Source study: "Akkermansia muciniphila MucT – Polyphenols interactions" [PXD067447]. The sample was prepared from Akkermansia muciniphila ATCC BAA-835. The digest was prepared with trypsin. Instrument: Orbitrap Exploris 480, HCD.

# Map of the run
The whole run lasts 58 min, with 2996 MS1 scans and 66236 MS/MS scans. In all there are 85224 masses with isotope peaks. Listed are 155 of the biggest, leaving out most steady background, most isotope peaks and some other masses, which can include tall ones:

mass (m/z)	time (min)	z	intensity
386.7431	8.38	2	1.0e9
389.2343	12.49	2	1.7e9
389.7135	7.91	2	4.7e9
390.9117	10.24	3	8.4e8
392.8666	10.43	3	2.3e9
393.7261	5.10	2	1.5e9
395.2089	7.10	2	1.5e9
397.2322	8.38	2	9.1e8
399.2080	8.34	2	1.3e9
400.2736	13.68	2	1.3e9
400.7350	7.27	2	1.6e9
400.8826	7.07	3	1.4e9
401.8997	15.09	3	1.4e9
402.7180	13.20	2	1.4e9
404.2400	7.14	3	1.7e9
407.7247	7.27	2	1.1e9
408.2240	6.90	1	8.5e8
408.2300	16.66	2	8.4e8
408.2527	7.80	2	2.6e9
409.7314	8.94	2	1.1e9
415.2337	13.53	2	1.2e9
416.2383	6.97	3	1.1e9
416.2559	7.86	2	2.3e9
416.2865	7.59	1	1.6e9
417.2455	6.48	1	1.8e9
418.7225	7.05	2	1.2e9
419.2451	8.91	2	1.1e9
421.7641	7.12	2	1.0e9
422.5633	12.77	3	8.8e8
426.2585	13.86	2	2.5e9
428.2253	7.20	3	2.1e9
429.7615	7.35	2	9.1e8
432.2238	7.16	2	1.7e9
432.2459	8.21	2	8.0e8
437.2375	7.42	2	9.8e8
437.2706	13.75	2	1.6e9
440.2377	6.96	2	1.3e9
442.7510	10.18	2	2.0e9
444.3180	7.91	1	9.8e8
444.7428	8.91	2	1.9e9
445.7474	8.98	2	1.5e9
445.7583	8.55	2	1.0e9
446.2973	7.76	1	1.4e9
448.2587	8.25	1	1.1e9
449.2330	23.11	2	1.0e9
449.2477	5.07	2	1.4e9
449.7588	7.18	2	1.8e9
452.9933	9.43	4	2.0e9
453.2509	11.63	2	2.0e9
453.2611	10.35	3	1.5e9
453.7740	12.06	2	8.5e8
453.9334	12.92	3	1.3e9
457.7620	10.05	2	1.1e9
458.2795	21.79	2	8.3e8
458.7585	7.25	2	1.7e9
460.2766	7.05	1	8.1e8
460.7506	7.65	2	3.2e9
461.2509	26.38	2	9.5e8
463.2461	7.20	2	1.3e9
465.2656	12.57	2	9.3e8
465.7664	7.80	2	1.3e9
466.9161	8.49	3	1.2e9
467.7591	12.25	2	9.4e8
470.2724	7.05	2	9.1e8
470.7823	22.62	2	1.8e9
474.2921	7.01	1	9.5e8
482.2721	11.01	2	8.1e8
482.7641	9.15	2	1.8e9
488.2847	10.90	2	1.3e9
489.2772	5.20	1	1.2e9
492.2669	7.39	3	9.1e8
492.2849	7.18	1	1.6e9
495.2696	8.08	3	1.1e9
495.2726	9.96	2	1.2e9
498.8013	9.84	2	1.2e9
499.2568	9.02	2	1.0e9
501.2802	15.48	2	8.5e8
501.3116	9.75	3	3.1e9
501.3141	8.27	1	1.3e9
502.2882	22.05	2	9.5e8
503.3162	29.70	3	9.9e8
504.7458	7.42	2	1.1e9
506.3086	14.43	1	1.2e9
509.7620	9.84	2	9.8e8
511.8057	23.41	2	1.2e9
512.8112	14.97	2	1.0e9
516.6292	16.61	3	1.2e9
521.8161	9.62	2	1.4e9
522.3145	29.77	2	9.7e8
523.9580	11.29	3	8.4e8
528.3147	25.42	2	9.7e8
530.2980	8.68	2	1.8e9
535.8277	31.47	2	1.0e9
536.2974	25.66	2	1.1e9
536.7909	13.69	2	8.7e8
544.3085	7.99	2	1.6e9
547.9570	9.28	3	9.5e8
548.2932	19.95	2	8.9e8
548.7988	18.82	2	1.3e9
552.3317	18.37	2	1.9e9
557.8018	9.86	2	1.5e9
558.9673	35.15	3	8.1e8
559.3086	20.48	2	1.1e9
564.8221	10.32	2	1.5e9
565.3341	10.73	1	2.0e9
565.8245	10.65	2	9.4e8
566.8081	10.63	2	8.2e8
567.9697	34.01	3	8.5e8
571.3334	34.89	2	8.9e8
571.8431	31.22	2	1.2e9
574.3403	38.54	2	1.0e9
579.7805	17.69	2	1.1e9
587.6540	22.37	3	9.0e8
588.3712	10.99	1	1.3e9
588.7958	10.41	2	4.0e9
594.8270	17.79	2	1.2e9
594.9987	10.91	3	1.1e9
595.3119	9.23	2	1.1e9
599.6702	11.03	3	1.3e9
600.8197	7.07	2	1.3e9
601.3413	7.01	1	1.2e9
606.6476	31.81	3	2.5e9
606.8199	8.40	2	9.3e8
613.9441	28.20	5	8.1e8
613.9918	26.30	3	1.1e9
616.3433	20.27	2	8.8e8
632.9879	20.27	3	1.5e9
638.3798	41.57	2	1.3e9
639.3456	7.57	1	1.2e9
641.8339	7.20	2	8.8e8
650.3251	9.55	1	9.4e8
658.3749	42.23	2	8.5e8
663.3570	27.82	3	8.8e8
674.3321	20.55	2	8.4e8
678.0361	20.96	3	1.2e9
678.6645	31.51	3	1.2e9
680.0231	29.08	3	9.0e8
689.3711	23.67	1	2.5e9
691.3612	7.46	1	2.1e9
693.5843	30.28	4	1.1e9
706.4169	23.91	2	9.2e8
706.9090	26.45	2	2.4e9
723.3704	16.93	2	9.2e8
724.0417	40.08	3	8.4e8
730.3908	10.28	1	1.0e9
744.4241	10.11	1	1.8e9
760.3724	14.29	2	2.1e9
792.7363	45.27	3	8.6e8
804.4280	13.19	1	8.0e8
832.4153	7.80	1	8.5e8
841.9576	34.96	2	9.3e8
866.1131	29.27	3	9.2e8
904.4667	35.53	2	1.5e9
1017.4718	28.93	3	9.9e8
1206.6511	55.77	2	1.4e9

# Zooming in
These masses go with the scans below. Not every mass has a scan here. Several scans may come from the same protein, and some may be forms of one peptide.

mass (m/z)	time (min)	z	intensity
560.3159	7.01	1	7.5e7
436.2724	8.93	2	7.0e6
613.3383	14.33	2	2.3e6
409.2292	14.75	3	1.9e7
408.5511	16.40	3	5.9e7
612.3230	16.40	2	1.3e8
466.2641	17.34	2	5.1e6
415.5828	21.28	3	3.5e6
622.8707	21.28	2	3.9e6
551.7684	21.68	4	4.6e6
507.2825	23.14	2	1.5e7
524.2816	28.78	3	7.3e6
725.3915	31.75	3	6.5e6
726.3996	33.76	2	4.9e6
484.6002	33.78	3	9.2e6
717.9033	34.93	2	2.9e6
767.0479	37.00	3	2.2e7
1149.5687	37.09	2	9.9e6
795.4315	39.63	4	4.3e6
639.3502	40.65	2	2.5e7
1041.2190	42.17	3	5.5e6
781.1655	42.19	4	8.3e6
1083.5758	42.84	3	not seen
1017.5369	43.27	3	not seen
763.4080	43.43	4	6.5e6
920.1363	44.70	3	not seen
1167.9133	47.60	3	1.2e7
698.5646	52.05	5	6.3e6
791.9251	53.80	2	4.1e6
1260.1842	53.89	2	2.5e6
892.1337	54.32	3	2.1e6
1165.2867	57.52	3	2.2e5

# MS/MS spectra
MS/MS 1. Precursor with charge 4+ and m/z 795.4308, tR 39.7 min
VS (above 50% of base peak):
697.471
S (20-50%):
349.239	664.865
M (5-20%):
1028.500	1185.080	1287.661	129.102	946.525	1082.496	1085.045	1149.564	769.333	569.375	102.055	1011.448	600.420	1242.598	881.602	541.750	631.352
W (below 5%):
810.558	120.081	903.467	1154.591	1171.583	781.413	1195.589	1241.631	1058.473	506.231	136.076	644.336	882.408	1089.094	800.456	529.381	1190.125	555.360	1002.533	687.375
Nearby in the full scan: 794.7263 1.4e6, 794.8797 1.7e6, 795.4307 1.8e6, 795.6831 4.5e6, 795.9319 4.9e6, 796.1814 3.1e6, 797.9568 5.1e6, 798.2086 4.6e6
Ranked matches:
1) IKETGSALCVGLDPRPGMDDLEAIPALLRK (0.90)
From: Orotidine-5'-phosphate decarboxylase (Amuc_1223, B2URG3)
Annotation:
mz,ion
102.055,imm(E)
129.102,y1-H2O
349.239,y6^2+
529.381,y4
600.420,y5
631.352,y17^3+
644.336,b13^2+
687.375,b7
697.471,y6
800.456,b8
810.558,y7
881.602,y8
903.467,b9
946.525,y17^2+
1002.533,b10
1028.500,b20^2+
1085.045,b21^2+
1089.094,y20^2+
1149.564,b22^2+
1185.080,b23^2+
1190.125,y22^2+
1241.631,b24^2+
1287.661,b13

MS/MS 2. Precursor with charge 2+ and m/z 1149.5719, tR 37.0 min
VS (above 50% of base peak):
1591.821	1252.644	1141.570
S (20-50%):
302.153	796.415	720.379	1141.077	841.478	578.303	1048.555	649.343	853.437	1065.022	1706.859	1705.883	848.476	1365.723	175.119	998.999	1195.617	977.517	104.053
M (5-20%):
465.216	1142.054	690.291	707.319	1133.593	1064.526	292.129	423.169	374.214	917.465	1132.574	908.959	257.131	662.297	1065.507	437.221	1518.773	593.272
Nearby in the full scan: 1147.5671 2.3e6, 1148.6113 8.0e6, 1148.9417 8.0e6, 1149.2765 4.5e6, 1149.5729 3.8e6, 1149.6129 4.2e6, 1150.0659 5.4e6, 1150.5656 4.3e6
Ranked matches:
1) GIMYQNPELGFAEKAAGFAQR (0.99)
From: Orotidine-5'-phosphate decarboxylase (Amuc_1223, B2URG3)
Annotation:
mz,ion
104.053,imm(M)
175.119,y1
292.129,internal YQ
302.153,b3
374.214,y3
423.169,internal MYQ
437.221,a4
465.216,b4
578.303,y5
593.272,b5
649.343,y6
690.291,b6-NH3
707.319,b6
720.379,y7
796.415,y15^2+
848.476,y8
853.437,y16^2+
908.959,y17-NH3^2+
917.465,y17^2+
977.517,y9
998.999,y18^2+
1048.555,y10
1064.526,y19^2+
1065.022,y19^2+ isotope
1195.617,y11
1252.644,y12
1365.723,y13
1591.821,y15

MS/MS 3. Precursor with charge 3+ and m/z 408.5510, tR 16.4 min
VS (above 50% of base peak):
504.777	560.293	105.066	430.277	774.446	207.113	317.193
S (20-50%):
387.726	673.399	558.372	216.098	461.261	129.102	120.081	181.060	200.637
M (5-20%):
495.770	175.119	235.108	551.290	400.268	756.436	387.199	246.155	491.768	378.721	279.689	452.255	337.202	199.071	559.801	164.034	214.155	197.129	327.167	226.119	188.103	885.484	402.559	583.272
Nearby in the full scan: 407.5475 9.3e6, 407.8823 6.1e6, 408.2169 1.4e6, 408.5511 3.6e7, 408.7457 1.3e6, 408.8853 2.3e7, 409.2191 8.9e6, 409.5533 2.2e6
Ranked matches:
1) SQSFTDKLAAR (0.99)
From: Orotidine-5'-phosphate decarboxylase (Amuc_1223, B2URG3)
Annotation:
mz,ion
120.081,imm(F)
175.119,y1
188.103,a2
199.071,b2-NH3
207.113,internal SF-CO
216.098,b2
235.108,internal SF
246.155,y2
279.689,y5^2+
317.193,y3
337.202,y6^2+
378.721,y7-H2O^2+
387.726,y7^2+
430.277,y4
452.255,y8-H2O^2+
461.261,y8^2+
495.770,y9-H2O^2+
504.777,y9^2+
558.372,y5
559.801,y10-H2O^2+
560.293,y10-NH3^2+
673.399,y6
756.436,y7-H2O
774.446,y7

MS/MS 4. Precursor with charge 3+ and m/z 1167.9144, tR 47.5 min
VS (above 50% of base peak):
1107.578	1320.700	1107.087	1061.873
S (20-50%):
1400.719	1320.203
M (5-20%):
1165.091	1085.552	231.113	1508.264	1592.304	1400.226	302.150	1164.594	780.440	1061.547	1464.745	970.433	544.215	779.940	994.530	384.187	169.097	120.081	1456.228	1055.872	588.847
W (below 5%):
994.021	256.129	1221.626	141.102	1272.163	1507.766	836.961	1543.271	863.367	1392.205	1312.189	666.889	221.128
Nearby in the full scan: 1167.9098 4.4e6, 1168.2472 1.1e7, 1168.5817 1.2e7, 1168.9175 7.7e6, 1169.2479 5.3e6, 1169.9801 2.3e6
Ranked matches: none found

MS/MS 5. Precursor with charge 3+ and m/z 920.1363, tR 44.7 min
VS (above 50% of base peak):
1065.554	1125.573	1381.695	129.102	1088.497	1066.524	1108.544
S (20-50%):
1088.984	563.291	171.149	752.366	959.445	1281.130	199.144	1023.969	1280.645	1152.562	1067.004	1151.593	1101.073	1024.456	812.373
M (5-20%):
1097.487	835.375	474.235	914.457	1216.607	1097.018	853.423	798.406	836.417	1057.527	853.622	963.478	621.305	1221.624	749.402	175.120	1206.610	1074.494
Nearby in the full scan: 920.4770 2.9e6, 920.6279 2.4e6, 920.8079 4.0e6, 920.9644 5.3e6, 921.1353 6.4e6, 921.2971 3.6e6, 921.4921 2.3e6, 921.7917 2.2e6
Ranked matches:
1) VVEETAPYAAAFKPNIAYFEAMGLR (0.90)
From: Orotidine-5'-phosphate decarboxylase (Amuc_1223, B2URG3)
Annotation:
mz,ion
171.149,a2
175.120,y1
199.144,b2
474.235,internal PYAAA
621.305,internal PYAAAF
914.457,precursor-NH3^3+
1057.527,y9
1065.554,y19^2+
1101.073,y20^2+
1151.593,y21^2+
1280.645,y23^2+
1381.695,y12

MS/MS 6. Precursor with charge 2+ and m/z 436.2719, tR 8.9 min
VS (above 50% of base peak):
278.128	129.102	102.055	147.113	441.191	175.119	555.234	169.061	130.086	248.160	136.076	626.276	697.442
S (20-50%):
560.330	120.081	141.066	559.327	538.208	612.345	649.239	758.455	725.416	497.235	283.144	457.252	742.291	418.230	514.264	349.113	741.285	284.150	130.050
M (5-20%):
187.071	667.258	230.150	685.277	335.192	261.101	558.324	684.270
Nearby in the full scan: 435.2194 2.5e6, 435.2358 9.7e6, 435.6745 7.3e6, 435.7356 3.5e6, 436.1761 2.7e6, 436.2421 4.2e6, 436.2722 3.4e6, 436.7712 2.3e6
Ranked matches:
1) ITRPGSLK (0.90)
From: Diacylglycerol kinase catalytic region (Amuc_1643, B2UM19)
Annotation:
mz,ion
129.102,y1-H2O
130.086,y1-NH3
147.113,y1
612.345,b6
725.416,b7
758.455,y7

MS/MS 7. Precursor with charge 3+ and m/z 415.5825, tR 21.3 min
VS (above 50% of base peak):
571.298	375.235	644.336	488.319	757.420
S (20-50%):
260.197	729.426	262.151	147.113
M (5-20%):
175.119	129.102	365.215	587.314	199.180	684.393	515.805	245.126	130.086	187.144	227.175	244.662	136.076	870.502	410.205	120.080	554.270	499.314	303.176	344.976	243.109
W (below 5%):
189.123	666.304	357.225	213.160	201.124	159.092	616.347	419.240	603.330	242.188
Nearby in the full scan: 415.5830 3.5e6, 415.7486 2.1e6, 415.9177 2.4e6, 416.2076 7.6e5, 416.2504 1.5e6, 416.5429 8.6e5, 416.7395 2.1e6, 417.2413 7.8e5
Ranked matches:
1) TLRTDGIIISR (0.99)
From: YidE/YbjL duplication (Amuc_0856, B2UQF4)
Annotation:
mz,ion
175.119,y1
187.144,a2
199.180,internal II-CO
201.124,internal IS
227.175,internal II
244.662,y4^2+
245.126,y2-NH3
262.151,y2
357.225,y3-H2O
375.235,y3
488.319,y4
515.805,y9^2+
587.314,b5
644.336,b6
729.426,a7
757.420,b7
870.502,b8

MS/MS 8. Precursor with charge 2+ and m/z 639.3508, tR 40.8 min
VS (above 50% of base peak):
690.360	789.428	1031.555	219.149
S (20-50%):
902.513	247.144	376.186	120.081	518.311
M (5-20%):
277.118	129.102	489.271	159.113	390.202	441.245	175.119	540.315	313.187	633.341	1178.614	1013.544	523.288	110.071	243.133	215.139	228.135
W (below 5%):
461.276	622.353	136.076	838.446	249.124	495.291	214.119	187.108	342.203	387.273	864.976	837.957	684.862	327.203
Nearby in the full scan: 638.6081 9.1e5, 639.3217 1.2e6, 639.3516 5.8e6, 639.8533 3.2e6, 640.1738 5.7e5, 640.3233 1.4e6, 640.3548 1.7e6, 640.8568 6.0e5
Ranked matches:
1) VFELVGDMVLR (0.99)
From: Orotidine-5'-phosphate decarboxylase (Amuc_1223, B2URG3)
Annotation:
mz,ion
120.081,imm(F)
175.119,y1
215.139,internal EL-CO
219.149,a2
243.133,internal EL
247.144,b2
249.124,internal FE-CO
277.118,internal FE
342.203,internal ELV
376.186,b3
387.273,y3
390.202,internal FEL
461.276,a4
489.271,b4
518.311,y4
633.341,y5
690.360,y6
789.428,y7
902.513,y8
1013.544,y9-H2O
1031.555,y9
1178.614,y10

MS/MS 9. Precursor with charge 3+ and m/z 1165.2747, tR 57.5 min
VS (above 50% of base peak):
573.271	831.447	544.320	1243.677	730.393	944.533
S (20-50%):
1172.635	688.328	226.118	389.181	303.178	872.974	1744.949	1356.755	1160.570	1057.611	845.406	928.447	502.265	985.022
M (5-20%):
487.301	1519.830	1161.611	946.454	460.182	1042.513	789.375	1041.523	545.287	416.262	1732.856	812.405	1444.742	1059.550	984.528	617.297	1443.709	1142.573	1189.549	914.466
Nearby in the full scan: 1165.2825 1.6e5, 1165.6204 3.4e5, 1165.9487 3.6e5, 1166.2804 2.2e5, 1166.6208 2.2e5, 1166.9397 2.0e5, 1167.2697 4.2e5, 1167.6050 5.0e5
Ranked matches: not identified

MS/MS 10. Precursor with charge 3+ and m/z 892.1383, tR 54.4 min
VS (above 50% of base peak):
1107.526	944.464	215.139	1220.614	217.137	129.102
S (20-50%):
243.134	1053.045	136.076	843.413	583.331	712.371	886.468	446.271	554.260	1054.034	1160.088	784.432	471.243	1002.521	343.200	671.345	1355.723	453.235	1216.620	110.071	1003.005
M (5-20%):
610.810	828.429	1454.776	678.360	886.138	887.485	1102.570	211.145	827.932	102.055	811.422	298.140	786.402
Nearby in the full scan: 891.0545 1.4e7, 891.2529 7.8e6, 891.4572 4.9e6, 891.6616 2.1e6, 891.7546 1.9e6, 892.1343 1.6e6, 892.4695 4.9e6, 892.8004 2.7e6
Ranked matches:
1) ELLDVTLGKAEDAVLYTMEHGITR (0.90)
From: Peptidyl-tRNA hydrolase (pth, B2UPQ2)
Annotation:
mz,ion
102.055,a1
110.071,imm(H)
136.076,imm(Y)
215.139,a2
243.134,b2
446.271,y4
453.235,b4-H2O
471.243,b4
554.260,y9^2+
583.331,y5
610.810,y10^2+
678.360,b13^2+
712.371,y6
784.432,b7
811.422,y22^3+
843.413,y7
886.138,precursor-H2O^3+
886.468,precursor-NH3^3+
944.464,y8
1002.521,y18^2+
1053.045,y19^2+
1102.570,y20^2+
1107.526,y9
1160.088,y21^2+
1216.620,y22^2+
1220.614,y10
1355.723,b13
1454.776,b14

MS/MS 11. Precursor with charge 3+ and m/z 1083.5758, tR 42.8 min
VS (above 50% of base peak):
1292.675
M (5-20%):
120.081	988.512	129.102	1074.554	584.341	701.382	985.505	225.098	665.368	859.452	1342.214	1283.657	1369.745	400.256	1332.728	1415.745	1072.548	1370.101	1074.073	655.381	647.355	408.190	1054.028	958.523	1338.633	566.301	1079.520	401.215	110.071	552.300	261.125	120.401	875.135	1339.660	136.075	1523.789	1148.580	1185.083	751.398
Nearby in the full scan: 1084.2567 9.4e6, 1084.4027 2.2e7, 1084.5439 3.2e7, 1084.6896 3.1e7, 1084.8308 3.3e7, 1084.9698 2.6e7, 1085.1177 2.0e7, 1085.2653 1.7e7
Ranked matches:
1) LGFTFVPTGETTLERNDVLTVVGTPENLTK (0.60)
From: YidE/YbjL duplication (Amuc_0856, B2UQF4), if the peptide is right
Annotation:
mz,ion
120.081,imm(F)
129.102,y1-H2O
401.215,b4-H2O
566.301,b5
647.355,b6-H2O
665.368,b6
701.382,y6
859.452,y8
958.523,y9
1283.657,y24-H2O^2+
1292.675,y24^2+
1342.214,y25^2+
1415.745,y26^2+

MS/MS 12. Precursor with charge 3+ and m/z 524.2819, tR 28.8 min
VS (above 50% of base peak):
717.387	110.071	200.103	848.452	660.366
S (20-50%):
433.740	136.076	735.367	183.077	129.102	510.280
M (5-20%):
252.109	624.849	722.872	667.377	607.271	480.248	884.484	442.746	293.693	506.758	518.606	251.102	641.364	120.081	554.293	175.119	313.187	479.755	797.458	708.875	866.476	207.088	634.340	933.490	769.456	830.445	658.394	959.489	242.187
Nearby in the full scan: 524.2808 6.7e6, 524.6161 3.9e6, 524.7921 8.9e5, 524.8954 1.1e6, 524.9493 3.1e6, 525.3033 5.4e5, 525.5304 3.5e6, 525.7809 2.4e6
Ranked matches:
1) HNAGFMVLDRLAAR (0.90)
From: Peptidyl-tRNA hydrolase (pth, B2UPQ2)
Annotation:
mz,ion
110.071,imm(H)
120.081,imm(F)
175.119,y1
252.109,b2
293.693,y5^2+
518.606,precursor-NH3^3+
624.849,y11^2+
660.366,y12^2+
708.875,y13-NH3^2+
717.387,y13^2+
797.458,y7-NH3

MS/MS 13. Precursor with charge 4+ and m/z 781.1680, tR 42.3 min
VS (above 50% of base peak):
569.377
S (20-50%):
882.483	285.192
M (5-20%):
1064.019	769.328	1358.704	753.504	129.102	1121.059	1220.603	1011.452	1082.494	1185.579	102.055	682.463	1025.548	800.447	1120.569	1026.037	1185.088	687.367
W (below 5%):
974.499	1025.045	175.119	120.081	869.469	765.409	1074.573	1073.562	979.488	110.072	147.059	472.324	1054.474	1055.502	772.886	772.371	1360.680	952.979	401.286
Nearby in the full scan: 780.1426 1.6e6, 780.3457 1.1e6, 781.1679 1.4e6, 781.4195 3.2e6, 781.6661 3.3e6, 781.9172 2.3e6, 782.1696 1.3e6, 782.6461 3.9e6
Ranked matches:
1) IKETGSALC(pam)VGLDPRPGMDDLEAIPALLR (0.40)
From: Orotidine-5'-phosphate decarboxylase (Amuc_1223, B2URG3), if the peptide is right
Annotation:
mz,ion
102.055,imm(E)
175.119,y1
285.192,y5^2+
401.286,y3
472.324,y4
569.377,y5
682.463,y6
687.367,b7
753.504,y7
800.447,b8
882.483,y16^2+
974.499,b9
1025.045,y19^2+
1025.548,y19^2+ isotope
1055.502,b20-NH3^2+
1064.019,b20^2+
1073.562,b10
1074.573,y20^2+
1120.569,b21^2+
1185.088,b22^2+
1220.603,b23^2+
1358.704,b13

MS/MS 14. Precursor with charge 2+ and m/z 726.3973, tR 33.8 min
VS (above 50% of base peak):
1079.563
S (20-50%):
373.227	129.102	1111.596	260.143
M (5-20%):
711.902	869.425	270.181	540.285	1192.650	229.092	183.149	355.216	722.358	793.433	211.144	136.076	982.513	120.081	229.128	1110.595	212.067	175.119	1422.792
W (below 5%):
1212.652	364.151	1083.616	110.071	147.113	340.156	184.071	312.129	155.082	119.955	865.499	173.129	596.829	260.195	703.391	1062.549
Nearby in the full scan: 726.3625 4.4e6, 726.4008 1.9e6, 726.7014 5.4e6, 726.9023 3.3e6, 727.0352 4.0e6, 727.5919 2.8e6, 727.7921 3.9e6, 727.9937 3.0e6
Ranked matches:
1) MKIPLFFNNTAR (0.99)
From: Diacylglycerol kinase catalytic region (Amuc_1643, B2UM19)
Annotation:
mz,ion
120.081,imm(F)
175.119,y1
183.149,internal IP-CO
211.144,internal IP
229.092,internal NN
229.128,y2-NH3
260.143,b2
355.216,b3-H2O
373.227,b3
540.285,y9^2+
596.829,y10^2+
722.358,y6
869.425,y7
982.513,y8
1079.563,y9
1192.650,y10

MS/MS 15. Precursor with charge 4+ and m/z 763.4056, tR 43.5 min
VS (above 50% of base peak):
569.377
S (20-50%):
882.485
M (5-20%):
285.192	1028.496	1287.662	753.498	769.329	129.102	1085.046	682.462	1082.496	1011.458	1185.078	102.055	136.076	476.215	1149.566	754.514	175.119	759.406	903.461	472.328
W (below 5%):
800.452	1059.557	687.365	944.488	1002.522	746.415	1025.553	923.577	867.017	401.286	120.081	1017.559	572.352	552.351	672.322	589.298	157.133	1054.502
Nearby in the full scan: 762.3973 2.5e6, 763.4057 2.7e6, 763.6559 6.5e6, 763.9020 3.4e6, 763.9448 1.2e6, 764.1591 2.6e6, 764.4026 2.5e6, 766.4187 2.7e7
Relative to scan 1, the neutral mass is about 128.10 Da lighter. Recurring here: scan 1's b8, b9, b10, b13, b20^2+, b21^2+, b22^2+ and b23^2+. Shifted by that mass, divided by the ion's charge: scan 1's y4 to 401.286 (y3 here), y5 to 472.328 (y4 here), y6 to 569.377 (y5 here), y6^2+ to 285.192 (y5^2+ here), y7 to 682.462 (y6 here).
Ranked matches:
1) IKETGSALCVGLDPRPGMDDLEAIPALLR (0.98)
From: Orotidine-5'-phosphate decarboxylase (Amuc_1223, B2URG3)
Annotation:
mz,ion
102.055,imm(E)
175.119,y1
285.192,y5^2+
401.286,y3
472.328,y4
552.351,y5-NH3
569.377,y5
682.462,y6
687.365,b7
753.498,y7
800.452,b8
882.485,y16^2+
903.461,b9
1002.522,b10
1028.496,b20^2+
1059.557,b11
1085.046,b21^2+
1149.566,b22^2+
1185.078,b23^2+
1287.662,b13

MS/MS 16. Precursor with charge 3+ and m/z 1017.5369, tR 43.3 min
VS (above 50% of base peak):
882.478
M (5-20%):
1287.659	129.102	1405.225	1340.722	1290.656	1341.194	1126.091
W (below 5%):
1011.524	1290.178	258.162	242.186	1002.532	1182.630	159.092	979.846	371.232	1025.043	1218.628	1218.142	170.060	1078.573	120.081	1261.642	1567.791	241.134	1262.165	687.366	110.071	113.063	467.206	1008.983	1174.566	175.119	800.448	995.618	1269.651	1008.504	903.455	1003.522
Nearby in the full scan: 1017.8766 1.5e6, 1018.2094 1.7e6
The same neutral mass as scan 15, in a different charge state and at about the same time. Shared peaks include scan 15's b7, b8, b9, b10, b13, y1 and y16^2+.
Ranked matches:
1) IKETGSALCVGLDPRPGMDDLEAIPALLR (0.90)
From: Orotidine-5'-phosphate decarboxylase (Amuc_1223, B2URG3)
Annotation:
mz,ion
175.119,y1
242.186,b2
371.232,b3
687.366,b7
800.448,b8
882.478,y16^2+
903.455,b9
979.846,y28^3+
995.618,y9
1002.532,b10
1011.524,precursor-H2O^3+
1025.043,y19^2+
1126.091,y21^2+
1182.630,y22^2+
1218.142,y23^2+
1261.642,y24^2+
1269.651,b13-H2O
1287.659,b13
1290.178,y25^2+
1405.225,y27^2+

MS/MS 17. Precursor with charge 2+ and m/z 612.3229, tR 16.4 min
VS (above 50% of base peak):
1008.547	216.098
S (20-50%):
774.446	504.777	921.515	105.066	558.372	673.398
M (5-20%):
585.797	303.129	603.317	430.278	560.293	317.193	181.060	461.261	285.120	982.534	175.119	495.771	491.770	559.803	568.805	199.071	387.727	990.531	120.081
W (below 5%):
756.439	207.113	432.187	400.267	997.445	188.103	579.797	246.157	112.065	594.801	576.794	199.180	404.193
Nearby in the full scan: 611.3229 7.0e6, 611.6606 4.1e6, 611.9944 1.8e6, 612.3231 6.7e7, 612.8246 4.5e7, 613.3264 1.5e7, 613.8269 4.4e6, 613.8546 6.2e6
Same neutral mass as scan 3, in a different charge state and at about the same time. The peaks in common include scan 3's y3, y4, y5, y6, y7, y7^2+, y8^2+ and y9^2+.
Ranked matches:
1) SQSFTDKLAAR (0.99)
From: Orotidine-5'-phosphate decarboxylase (Amuc_1223, B2URG3)
Annotation:
mz,ion
120.081,imm(F)
175.119,y1
188.103,a2
199.071,b2-NH3
216.098,b2
246.157,y2
285.120,b3-H2O
303.129,b3
317.193,y3
387.727,y7^2+
430.278,y4
432.187,b4-H2O
461.261,y8^2+
495.771,y9-H2O^2+
504.777,y9^2+
558.372,y5
559.803,y10-H2O^2+
560.293,y10-NH3^2+
568.805,y10^2+
603.317,precursor-H2O^2+
673.398,y6
756.439,y7-H2O
774.446,y7
921.515,y8
990.531,y9-H2O
1008.547,y9

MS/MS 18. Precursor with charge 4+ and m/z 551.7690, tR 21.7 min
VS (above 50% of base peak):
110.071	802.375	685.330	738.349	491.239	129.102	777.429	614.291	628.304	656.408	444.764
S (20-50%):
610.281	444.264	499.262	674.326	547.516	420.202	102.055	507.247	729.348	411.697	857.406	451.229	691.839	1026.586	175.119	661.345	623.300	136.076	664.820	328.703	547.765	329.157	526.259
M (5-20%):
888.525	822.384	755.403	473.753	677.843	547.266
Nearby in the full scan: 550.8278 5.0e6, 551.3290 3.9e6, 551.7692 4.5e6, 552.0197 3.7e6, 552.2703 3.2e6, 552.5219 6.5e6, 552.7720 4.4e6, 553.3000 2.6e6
Ranked matches:
1) RGDIGETQKYYAHAYFER (0.99)
From: Orotidine-5'-phosphate decarboxylase (Amuc_1223, B2URG3)
Annotation:
mz,ion
102.055,imm(E)
110.071,imm(H)
136.076,imm(Y)
175.119,y1
329.157,b3
411.697,y6^2+
420.202,b8-H2O^2+
451.229,y3
499.262,b5
507.247,b13^3+
526.259,y12^3+
547.266,precursor-H2O^4+
547.516,precursor-NH3^4+
547.765,precursor-NH3^4+ isotope
610.281,y9^2+
614.291,y4
628.304,b6
674.326,y10^2+
685.330,y5
691.839,b12^2+
729.348,b7
738.349,y11^2+
822.384,y6
857.406,b8

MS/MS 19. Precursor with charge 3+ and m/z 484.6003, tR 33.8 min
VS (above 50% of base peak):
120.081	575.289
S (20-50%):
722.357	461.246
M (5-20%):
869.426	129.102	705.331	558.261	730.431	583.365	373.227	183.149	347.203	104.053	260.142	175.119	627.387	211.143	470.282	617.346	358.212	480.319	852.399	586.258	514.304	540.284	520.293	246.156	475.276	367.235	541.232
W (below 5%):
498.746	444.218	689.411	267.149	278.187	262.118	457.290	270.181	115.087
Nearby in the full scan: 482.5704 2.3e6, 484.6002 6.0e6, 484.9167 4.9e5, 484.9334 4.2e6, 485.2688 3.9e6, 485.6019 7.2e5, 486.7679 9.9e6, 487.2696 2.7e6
The same neutral mass as scan 14, at another charge and at about the same time. The peaks in common include scan 14's b2, b3, y1, y6, y7 and y9^2+.
Ranked matches:
1) MKIPLFFNNTAR (0.98)
From: Diacylglycerol kinase catalytic region (Amuc_1643, B2UM19)
Annotation:
mz,ion
104.053,imm(M)
120.081,imm(F)
175.119,y1
183.149,internal IP-CO
211.143,internal IP
246.156,y2
260.142,b2
262.118,internal FN
347.203,y3
358.212,internal PLF
373.227,b3
444.218,y4-NH3
461.246,y4
470.282,b4
540.284,y9^2+
558.261,y5-NH3
575.289,y5
583.365,b5
705.331,y6-NH3
722.357,y6
730.431,b6
852.399,y7-NH3
869.426,y7

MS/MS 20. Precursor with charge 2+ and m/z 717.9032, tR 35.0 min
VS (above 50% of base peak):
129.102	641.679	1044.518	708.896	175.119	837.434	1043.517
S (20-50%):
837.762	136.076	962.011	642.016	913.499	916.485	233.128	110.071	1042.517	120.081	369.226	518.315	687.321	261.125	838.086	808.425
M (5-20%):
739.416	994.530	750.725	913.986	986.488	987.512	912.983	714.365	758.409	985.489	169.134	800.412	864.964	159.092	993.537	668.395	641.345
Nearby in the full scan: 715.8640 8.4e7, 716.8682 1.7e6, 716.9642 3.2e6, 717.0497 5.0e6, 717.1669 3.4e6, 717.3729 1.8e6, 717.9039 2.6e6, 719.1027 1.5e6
Ranked matches:
1) RVFELVGDMVLR at M+1 (0.35)
From: Orotidine-5'-phosphate decarboxylase (Amuc_1223, B2URG3), if the peptide is right
Annotation:
mz,ion
120.081,imm(F)
175.119,y1
518.315,y4
708.896,precursor-NH3^2+
916.485,b8

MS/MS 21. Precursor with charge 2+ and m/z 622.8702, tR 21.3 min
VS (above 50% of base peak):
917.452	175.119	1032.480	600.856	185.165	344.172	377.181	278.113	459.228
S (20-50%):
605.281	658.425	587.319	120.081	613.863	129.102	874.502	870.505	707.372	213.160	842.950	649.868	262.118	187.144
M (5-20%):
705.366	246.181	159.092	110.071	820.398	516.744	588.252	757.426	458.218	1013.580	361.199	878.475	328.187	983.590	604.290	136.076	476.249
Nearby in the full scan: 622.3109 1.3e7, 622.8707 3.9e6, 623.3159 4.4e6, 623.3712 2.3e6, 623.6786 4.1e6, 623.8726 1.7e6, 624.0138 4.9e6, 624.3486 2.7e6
The same neutral mass as scan 7, in a different charge state and at about the same time. Shared peaks include scan 7's b5, b7, b8 and y1.
Ranked matches:
1) TLRTDGIIISR (0.99)
From: YidE/YbjL duplication (Amuc_0856, B2UQF4)
Annotation:
mz,ion
175.119,y1
187.144,a2
587.319,b5
613.863,precursor-H2O^2+
658.425,y6
757.426,b7
870.505,b8
874.502,y8
983.590,b9
1013.580,y9-NH3

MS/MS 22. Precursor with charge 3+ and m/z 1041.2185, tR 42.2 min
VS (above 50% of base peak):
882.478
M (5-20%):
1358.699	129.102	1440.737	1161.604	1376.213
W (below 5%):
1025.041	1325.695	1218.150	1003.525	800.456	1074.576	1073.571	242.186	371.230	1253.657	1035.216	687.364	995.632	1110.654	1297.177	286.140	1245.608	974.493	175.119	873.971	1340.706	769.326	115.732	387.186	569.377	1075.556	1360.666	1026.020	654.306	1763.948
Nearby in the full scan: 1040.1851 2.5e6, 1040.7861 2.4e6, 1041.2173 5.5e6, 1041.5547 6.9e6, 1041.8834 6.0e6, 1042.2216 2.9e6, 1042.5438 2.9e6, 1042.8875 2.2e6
Against scan 15, the neutral mass is about 71.04 Da heavier. Shared peaks include that scan's b7, b8, y1, y5 and y16^2+. Moved by the same mass: scan 15's b9 to 974.493, b10 to 1073.571, b13 to 1358.699.
Ranked matches:
1) IKETGSALC(pam)VGLDPRPGMDDLEAIPALLR (0.90)
From: Orotidine-5'-phosphate decarboxylase (Amuc_1223, B2URG3)
Annotation:
mz,ion
175.119,y1
242.186,b2
286.140,internal GLD
371.230,b3
569.377,y5
654.306,internal PRPGMD
687.364,b7
800.456,b8
873.971,y16-NH3^2+
882.478,y16^2+
974.493,b9
995.632,y9
1003.525,y28^3+
1025.041,y19^2+
1035.216,precursor-H2O^3+
1073.571,b10
1074.576,y20^2+
1110.654,y10
1161.604,y21^2+
1218.150,y22^2+
1253.657,y23^2+
1297.177,y24^2+
1325.695,y25^2+
1358.699,b13
1376.213,y26^2+
1440.737,y27^2+
1763.948,y16

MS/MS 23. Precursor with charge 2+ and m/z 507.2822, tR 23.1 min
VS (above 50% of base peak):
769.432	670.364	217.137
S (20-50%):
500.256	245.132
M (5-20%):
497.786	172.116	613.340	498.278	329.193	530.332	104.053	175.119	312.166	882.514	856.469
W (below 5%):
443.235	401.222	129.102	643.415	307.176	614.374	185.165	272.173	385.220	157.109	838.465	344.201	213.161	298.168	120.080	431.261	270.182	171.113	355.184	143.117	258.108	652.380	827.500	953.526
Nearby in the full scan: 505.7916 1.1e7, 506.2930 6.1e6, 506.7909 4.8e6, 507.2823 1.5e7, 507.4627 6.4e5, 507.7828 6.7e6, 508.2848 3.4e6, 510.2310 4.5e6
Ranked matches:
1) MIVGLGNPGR (0.99)
From: Peptidyl-tRNA hydrolase (pth, B2UPQ2)
Annotation:
mz,ion
104.053,imm(M)
143.117,internal GL-CO
157.109,y1-H2O
171.113,internal GL
175.119,y1
185.165,internal IV-CO
213.161,internal IV
217.137,a2
245.132,b2
270.182,internal IVG
307.176,y6^2+
312.166,y3-NH3
329.193,y3
344.201,b3
385.220,y8^2+
401.222,b4
443.235,y4
498.278,precursor-H2O^2+
500.256,y5
613.340,y6
670.364,y7
769.432,y8
882.514,y9

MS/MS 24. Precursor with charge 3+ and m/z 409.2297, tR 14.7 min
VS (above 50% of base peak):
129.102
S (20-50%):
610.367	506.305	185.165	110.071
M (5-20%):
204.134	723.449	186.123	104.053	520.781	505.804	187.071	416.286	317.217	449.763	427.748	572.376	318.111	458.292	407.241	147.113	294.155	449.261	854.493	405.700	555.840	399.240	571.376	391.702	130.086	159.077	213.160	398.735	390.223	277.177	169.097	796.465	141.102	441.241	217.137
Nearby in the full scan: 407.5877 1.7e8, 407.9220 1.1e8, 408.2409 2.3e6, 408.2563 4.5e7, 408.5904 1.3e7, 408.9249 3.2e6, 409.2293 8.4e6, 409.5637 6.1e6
Ranked matches:
1) GKGEMIGHVLGK (0.99)
From: Peptidyl-tRNA hydrolase (pth, B2UPQ2)
Annotation:
mz,ion
104.053,imm(M)
110.071,imm(H)
129.102,y1-H2O
130.086,y1-NH3
147.113,y1
159.077,internal GE-CO
169.097,b2-NH3
185.165,internal VL-CO
186.123,b2
187.071,internal GE
204.134,y2
213.160,internal VL
277.177,y5^2+
294.155,internal GHV
317.217,y3
318.111,internal GEM
390.223,y11^3+
405.700,b8^2+
407.241,internal IGHV
416.286,y4
427.748,y8^2+
520.781,y10^2+
610.367,y6
723.449,y7
854.493,y8

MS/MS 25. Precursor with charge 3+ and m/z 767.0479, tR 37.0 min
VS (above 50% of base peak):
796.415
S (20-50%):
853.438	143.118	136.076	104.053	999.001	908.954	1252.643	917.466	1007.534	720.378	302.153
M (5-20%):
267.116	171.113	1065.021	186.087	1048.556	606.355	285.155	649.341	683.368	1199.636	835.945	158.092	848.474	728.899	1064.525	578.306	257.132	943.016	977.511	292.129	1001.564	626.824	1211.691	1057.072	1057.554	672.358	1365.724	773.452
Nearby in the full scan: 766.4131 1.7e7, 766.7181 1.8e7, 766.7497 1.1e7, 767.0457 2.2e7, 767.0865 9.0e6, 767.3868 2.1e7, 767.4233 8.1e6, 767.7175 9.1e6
Ranked matches:
1) GIMYQNPELGFAEKAAGFAQR at M+1 (0.99)
From: Orotidine-5'-phosphate decarboxylase (Amuc_1223, B2URG3)
Annotation:
mz,ion
104.053,imm(M)
136.076,imm(Y)
143.118,a2
158.092,y1-NH3
171.113,b2
292.129,internal YQ
302.153,b3
578.306,y5
626.824,y12^2+
649.341,y6
683.368,y13^2+
720.378,y7
796.415,y15^2+
848.474,y8
853.438,y16^2+
908.954,y17-NH3^2+
917.466,y17^2+
977.511,y9
999.001,y18^2+
1048.556,y10
1064.525,y19^2+
1065.021,y19^2+ isotope
1252.643,y12
1365.724,y13

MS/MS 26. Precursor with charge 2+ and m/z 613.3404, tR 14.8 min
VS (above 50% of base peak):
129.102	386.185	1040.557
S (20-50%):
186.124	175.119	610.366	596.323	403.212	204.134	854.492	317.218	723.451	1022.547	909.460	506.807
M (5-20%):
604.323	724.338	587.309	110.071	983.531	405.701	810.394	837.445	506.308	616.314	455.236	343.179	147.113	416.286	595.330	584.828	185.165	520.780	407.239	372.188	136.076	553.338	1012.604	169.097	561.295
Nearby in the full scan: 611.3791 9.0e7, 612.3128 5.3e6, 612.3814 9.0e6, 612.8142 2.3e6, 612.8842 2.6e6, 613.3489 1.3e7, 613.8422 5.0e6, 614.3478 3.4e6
Same neutral mass as scan 24, at another charge and at about the same time. Shared peaks include that scan's y1, y2, y3, y4, y6, y7, y8 and y10^2+.
Ranked matches:
1) GKGEMIGHVLGK (0.99)
From: Peptidyl-tRNA hydrolase (pth, B2UPQ2)
Annotation:
mz,ion
110.071,imm(H)
129.102,y1-H2O
147.113,y1
169.097,b2-NH3
186.124,b2
204.134,y2
317.218,y3
372.188,b4
405.701,b8^2+
407.239,internal IGHV
416.286,y4
455.236,b9^2+
520.780,y10^2+
584.828,y11^2+
610.366,y6
616.314,b6
723.451,y7
810.394,b8
854.492,y8
909.460,b9
983.531,y9
1022.547,b10
1040.557,y10

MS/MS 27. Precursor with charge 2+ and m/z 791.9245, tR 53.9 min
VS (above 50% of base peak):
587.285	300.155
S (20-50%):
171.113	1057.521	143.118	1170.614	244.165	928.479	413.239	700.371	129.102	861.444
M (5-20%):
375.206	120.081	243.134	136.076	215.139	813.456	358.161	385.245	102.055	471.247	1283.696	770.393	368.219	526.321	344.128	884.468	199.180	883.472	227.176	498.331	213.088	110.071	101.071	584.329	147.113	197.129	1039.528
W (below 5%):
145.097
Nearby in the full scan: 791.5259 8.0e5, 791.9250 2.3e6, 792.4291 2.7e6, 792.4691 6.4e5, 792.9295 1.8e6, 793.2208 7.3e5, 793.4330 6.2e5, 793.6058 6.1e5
Ranked matches:
1) GLEILEDLLPDMPK (0.99)
From: Orotidine-5'-phosphate decarboxylase (Amuc_1223, B2URG3)
Annotation:
mz,ion
102.055,imm(E)
129.102,y1-H2O
143.118,a2
147.113,y1
171.113,b2
199.180,internal IL-CO
213.088,internal PD
215.139,internal LE-CO
227.176,internal IL
243.134,internal LE
244.165,y2
300.155,b3
344.128,internal PDM
358.161,internal LED
375.206,y3
385.245,a4
413.239,b4
471.247,internal ILED
498.331,a5
526.321,b5
587.285,y5
700.371,y6
770.393,b7
813.456,y7
883.472,b8
884.468,b8 isotope
928.479,y8
1057.521,y9
1170.614,y10
1283.696,y11

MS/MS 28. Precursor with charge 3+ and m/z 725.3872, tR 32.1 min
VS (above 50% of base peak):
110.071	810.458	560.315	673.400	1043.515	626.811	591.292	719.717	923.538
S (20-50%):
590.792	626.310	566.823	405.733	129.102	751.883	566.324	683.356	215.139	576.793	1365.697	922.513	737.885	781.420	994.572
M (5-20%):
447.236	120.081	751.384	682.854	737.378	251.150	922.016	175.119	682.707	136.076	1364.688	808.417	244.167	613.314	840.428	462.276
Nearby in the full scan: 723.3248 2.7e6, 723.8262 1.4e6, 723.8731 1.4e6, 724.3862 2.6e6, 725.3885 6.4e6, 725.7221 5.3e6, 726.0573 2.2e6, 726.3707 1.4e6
Ranked matches:
1) EIGIRPDFDHALHILNTGR (0.99)
From: Diacylglycerol kinase catalytic region (Amuc_1643, B2UM19)
Annotation:
mz,ion
110.071,imm(H)
120.081,imm(F)
175.119,y1
215.139,a2
251.150,internal LH
405.733,y7^2+
447.236,y4
462.276,y8^2+
560.315,y5
566.324,y10^2+
566.823,y10^2+ isotope
590.792,b10^2+
591.292,b10^2+ isotope
626.310,b11^2+
626.811,b11^2+ isotope
673.400,y6
682.854,b12^2+
719.717,precursor-NH3^3+
751.384,b13^2+
781.420,b7
810.458,y7
923.538,y8
994.572,y9
1043.515,b9
1364.688,b12

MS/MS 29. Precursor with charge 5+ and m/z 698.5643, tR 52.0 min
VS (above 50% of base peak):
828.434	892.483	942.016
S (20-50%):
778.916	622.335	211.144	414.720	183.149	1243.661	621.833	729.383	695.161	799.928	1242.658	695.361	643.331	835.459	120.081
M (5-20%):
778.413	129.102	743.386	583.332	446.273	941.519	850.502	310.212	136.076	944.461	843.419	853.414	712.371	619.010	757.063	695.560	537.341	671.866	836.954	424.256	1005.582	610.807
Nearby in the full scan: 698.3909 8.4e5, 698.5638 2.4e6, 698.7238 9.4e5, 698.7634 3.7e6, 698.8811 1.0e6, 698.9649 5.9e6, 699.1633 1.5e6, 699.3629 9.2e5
Compared with scan 10, the neutral mass is about 814.39 Da heavier. The peaks in common include that scan's y4, y5, y6, y7 and y10^2+.
Ranked matches:
1) FRPEERELLDVTLGKAEDAVLYTMEHGITR (0.90)
From: Peptidyl-tRNA hydrolase (pth, B2UPQ2)
Annotation:
mz,ion
120.081,imm(F)
136.076,imm(Y)
446.273,y4
583.332,y5
610.807,y10^2+
619.010,b16^3+
643.331,b10^2+
695.161,precursor-NH3^5+
695.361,precursor-NH3^5+ isotope
695.560,precursor-NH3^5+ 2nd isotope
712.371,y6
743.386,b12^2+
757.063,b20^3+
799.928,b13^2+
828.434,b14^2+
843.419,y7
853.414,y15^2+
892.483,b15^2+
944.461,b7

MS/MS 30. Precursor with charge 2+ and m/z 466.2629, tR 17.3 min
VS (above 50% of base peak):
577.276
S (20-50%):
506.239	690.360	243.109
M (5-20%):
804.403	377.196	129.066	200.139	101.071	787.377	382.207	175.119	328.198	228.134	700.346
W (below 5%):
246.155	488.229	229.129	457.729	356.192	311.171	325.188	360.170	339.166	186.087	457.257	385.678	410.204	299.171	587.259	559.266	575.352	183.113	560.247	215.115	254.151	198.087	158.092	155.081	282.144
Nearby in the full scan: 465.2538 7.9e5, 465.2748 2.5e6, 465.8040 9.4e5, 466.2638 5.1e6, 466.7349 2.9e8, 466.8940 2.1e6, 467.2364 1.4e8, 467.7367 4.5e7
Ranked matches:
1) QEVSIISR (0.90)
From: YidE/YbjL duplication (Amuc_0856, B2UQF4)
Annotation:
mz,ion
101.071,a1
158.092,y1-NH3
175.119,y1
339.166,b3-H2O
457.257,precursor-H2O^2+
575.352,y5
Probable second peptide in the scan: GANLAEMAR, 2+, precursor 466.73. Ions: b2 129.066, b3 243.109, y2 246.155, b4 356.192, y3 377.196, y4 506.239, y5 577.276, y6 690.360, y7 804.403

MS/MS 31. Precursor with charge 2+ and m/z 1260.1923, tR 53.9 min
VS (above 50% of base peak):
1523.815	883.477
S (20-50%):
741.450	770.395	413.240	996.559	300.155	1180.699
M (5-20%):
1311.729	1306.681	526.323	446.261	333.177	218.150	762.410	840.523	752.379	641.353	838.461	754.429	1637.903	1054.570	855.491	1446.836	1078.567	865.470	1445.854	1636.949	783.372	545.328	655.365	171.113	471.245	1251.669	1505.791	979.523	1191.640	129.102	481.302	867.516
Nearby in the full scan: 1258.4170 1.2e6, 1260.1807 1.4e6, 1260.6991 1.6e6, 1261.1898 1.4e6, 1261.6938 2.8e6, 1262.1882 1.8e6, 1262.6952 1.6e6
Relative to scan 27, the neutral mass is about 936.54 Da heavier. The peaks in common include scan 27's b2, b3, b4, b5, b7 and b8. Shifted by that mass: that scan's y2 to 1180.699 (y11 here), y3 to 1311.729 (y12 here), y5 to 1523.815 (y14 here).
Ranked matches:
1) GLEILEDLLPDMPKDVPVVLDAK (0.99)
From: Orotidine-5'-phosphate decarboxylase (Amuc_1223, B2URG3)
Annotation:
mz,ion
129.102,y1-H2O
171.113,b2
218.150,y2
300.155,b3
333.177,y3
413.240,b4
446.261,y4
471.245,internal ILED
526.323,b5
545.328,y5
655.365,b6
741.450,y7
752.379,b7-H2O
762.410,y14^2+
770.395,b7
840.523,y8
865.470,b8-H2O
883.477,b8
996.559,b9
1180.699,y11
1251.669,precursor-NH3^2+
1311.729,y12
1505.791,y14-H2O
1523.815,y14

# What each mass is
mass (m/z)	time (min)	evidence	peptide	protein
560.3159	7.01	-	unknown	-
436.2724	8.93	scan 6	ITRPGSLK	Diacylglycerol kinase catalytic region (B2UM19)
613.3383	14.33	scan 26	GKGEMIGHVLGK	pth
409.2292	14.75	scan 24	GKGEMIGHVLGK	pth
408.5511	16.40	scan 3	SQSFTDKLAAR	Orotidine-5'-phosphate decarboxylase (B2URG3)
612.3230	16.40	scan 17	SQSFTDKLAAR	Orotidine-5'-phosphate decarboxylase (B2URG3)
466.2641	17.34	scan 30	QEVSIISR	YidE/YbjL duplication (B2UQF4)
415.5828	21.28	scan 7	TLRTDGIIISR	YidE/YbjL duplication (B2UQF4)
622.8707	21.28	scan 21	TLRTDGIIISR	YidE/YbjL duplication (B2UQF4)
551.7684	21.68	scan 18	RGDIGETQKYYAHAYFER	Orotidine-5'-phosphate decarboxylase (B2URG3)
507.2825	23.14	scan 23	MIVGLGNPGR	pth
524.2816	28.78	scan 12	HNAGFMVLDRLAAR	pth
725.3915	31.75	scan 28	EIGIRPDFDHALHILNTGR	Diacylglycerol kinase catalytic region (B2UM19)
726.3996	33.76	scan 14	MKIPLFFNNTAR	Diacylglycerol kinase catalytic region (B2UM19)
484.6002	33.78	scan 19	MKIPLFFNNTAR	Diacylglycerol kinase catalytic region (B2UM19)
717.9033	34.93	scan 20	RVFELVGDMVLR at M+1 (only a guess)	Orotidine-5'-phosphate decarboxylase (B2URG3), if the peptide is right
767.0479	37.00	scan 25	GIMYQNPELGFAEKAAGFAQR at M+1	Orotidine-5'-phosphate decarboxylase (B2URG3)
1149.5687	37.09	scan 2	GIMYQNPELGFAEKAAGFAQR	Orotidine-5'-phosphate decarboxylase (B2URG3)
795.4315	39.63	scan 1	IKETGSALCVGLDPRPGMDDLEAIPALLRK	Orotidine-5'-phosphate decarboxylase (B2URG3)
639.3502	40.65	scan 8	VFELVGDMVLR	Orotidine-5'-phosphate decarboxylase (B2URG3)
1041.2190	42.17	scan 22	IKETGSALC(pam)VGLDPRPGMDDLEAIPALLR	Orotidine-5'-phosphate decarboxylase (B2URG3)
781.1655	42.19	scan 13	IKETGSALC(pam)VGLDPRPGMDDLEAIPALLR (only a guess)	Orotidine-5'-phosphate decarboxylase (B2URG3), if the peptide is right
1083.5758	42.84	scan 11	LGFTFVPTGETTLERNDVLTVVGTPENLTK (uncertain)	YidE/YbjL duplication (B2UQF4), if the peptide is right
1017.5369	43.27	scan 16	IKETGSALCVGLDPRPGMDDLEAIPALLR	Orotidine-5'-phosphate decarboxylase (B2URG3)
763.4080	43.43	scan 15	IKETGSALCVGLDPRPGMDDLEAIPALLR	Orotidine-5'-phosphate decarboxylase (B2URG3)
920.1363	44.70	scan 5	VVEETAPYAAAFKPNIAYFEAMGLR	Orotidine-5'-phosphate decarboxylase (B2URG3)
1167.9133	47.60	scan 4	unknown	-
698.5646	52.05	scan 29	FRPEERELLDVTLGKAEDAVLYTMEHGITR	pth
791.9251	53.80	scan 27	GLEILEDLLPDMPK	Orotidine-5'-phosphate decarboxylase (B2URG3)
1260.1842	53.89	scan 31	GLEILEDLLPDMPKDVPVVLDAK	Orotidine-5'-phosphate decarboxylase (B2URG3)
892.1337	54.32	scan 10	ELLDVTLGKAEDAVLYTMEHGITR	pth
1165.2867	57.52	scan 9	unknown	-

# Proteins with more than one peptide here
- Scans 1, 2, 3, 5, 8, 15, 16, 17, 18, 22, 25, 27 and 31: 9 peptides of Orotidine-5'-phosphate decarboxylase (Amuc_1223, B2URG3). These scans cover residues 5-111, 164-174 and 237-257 of its 264 residues. Scans 13 and 20 may belong here too.
- Scans 6, 14, 19 and 28: 3 peptides of Diacylglycerol kinase catalytic region (Amuc_1643, B2UM19). These scans cover residues 1-12, 93-111 and 274-281 of its 285 residues.
- Scans 7, 21 and 30: 2 peptides of YidE/YbjL duplication (Amuc_0856, B2UQF4). These scans cover residues 186-193 and 296-306 of its 537 residues. Scan 11 may belong here too.
- Scans 10, 12, 23, 24, 26 and 29: 5 peptides of Peptidyl-tRNA hydrolase (pth, B2UPQ2). These scans cover residues 7-16, 23-36 and 139-180 of its 190 residues.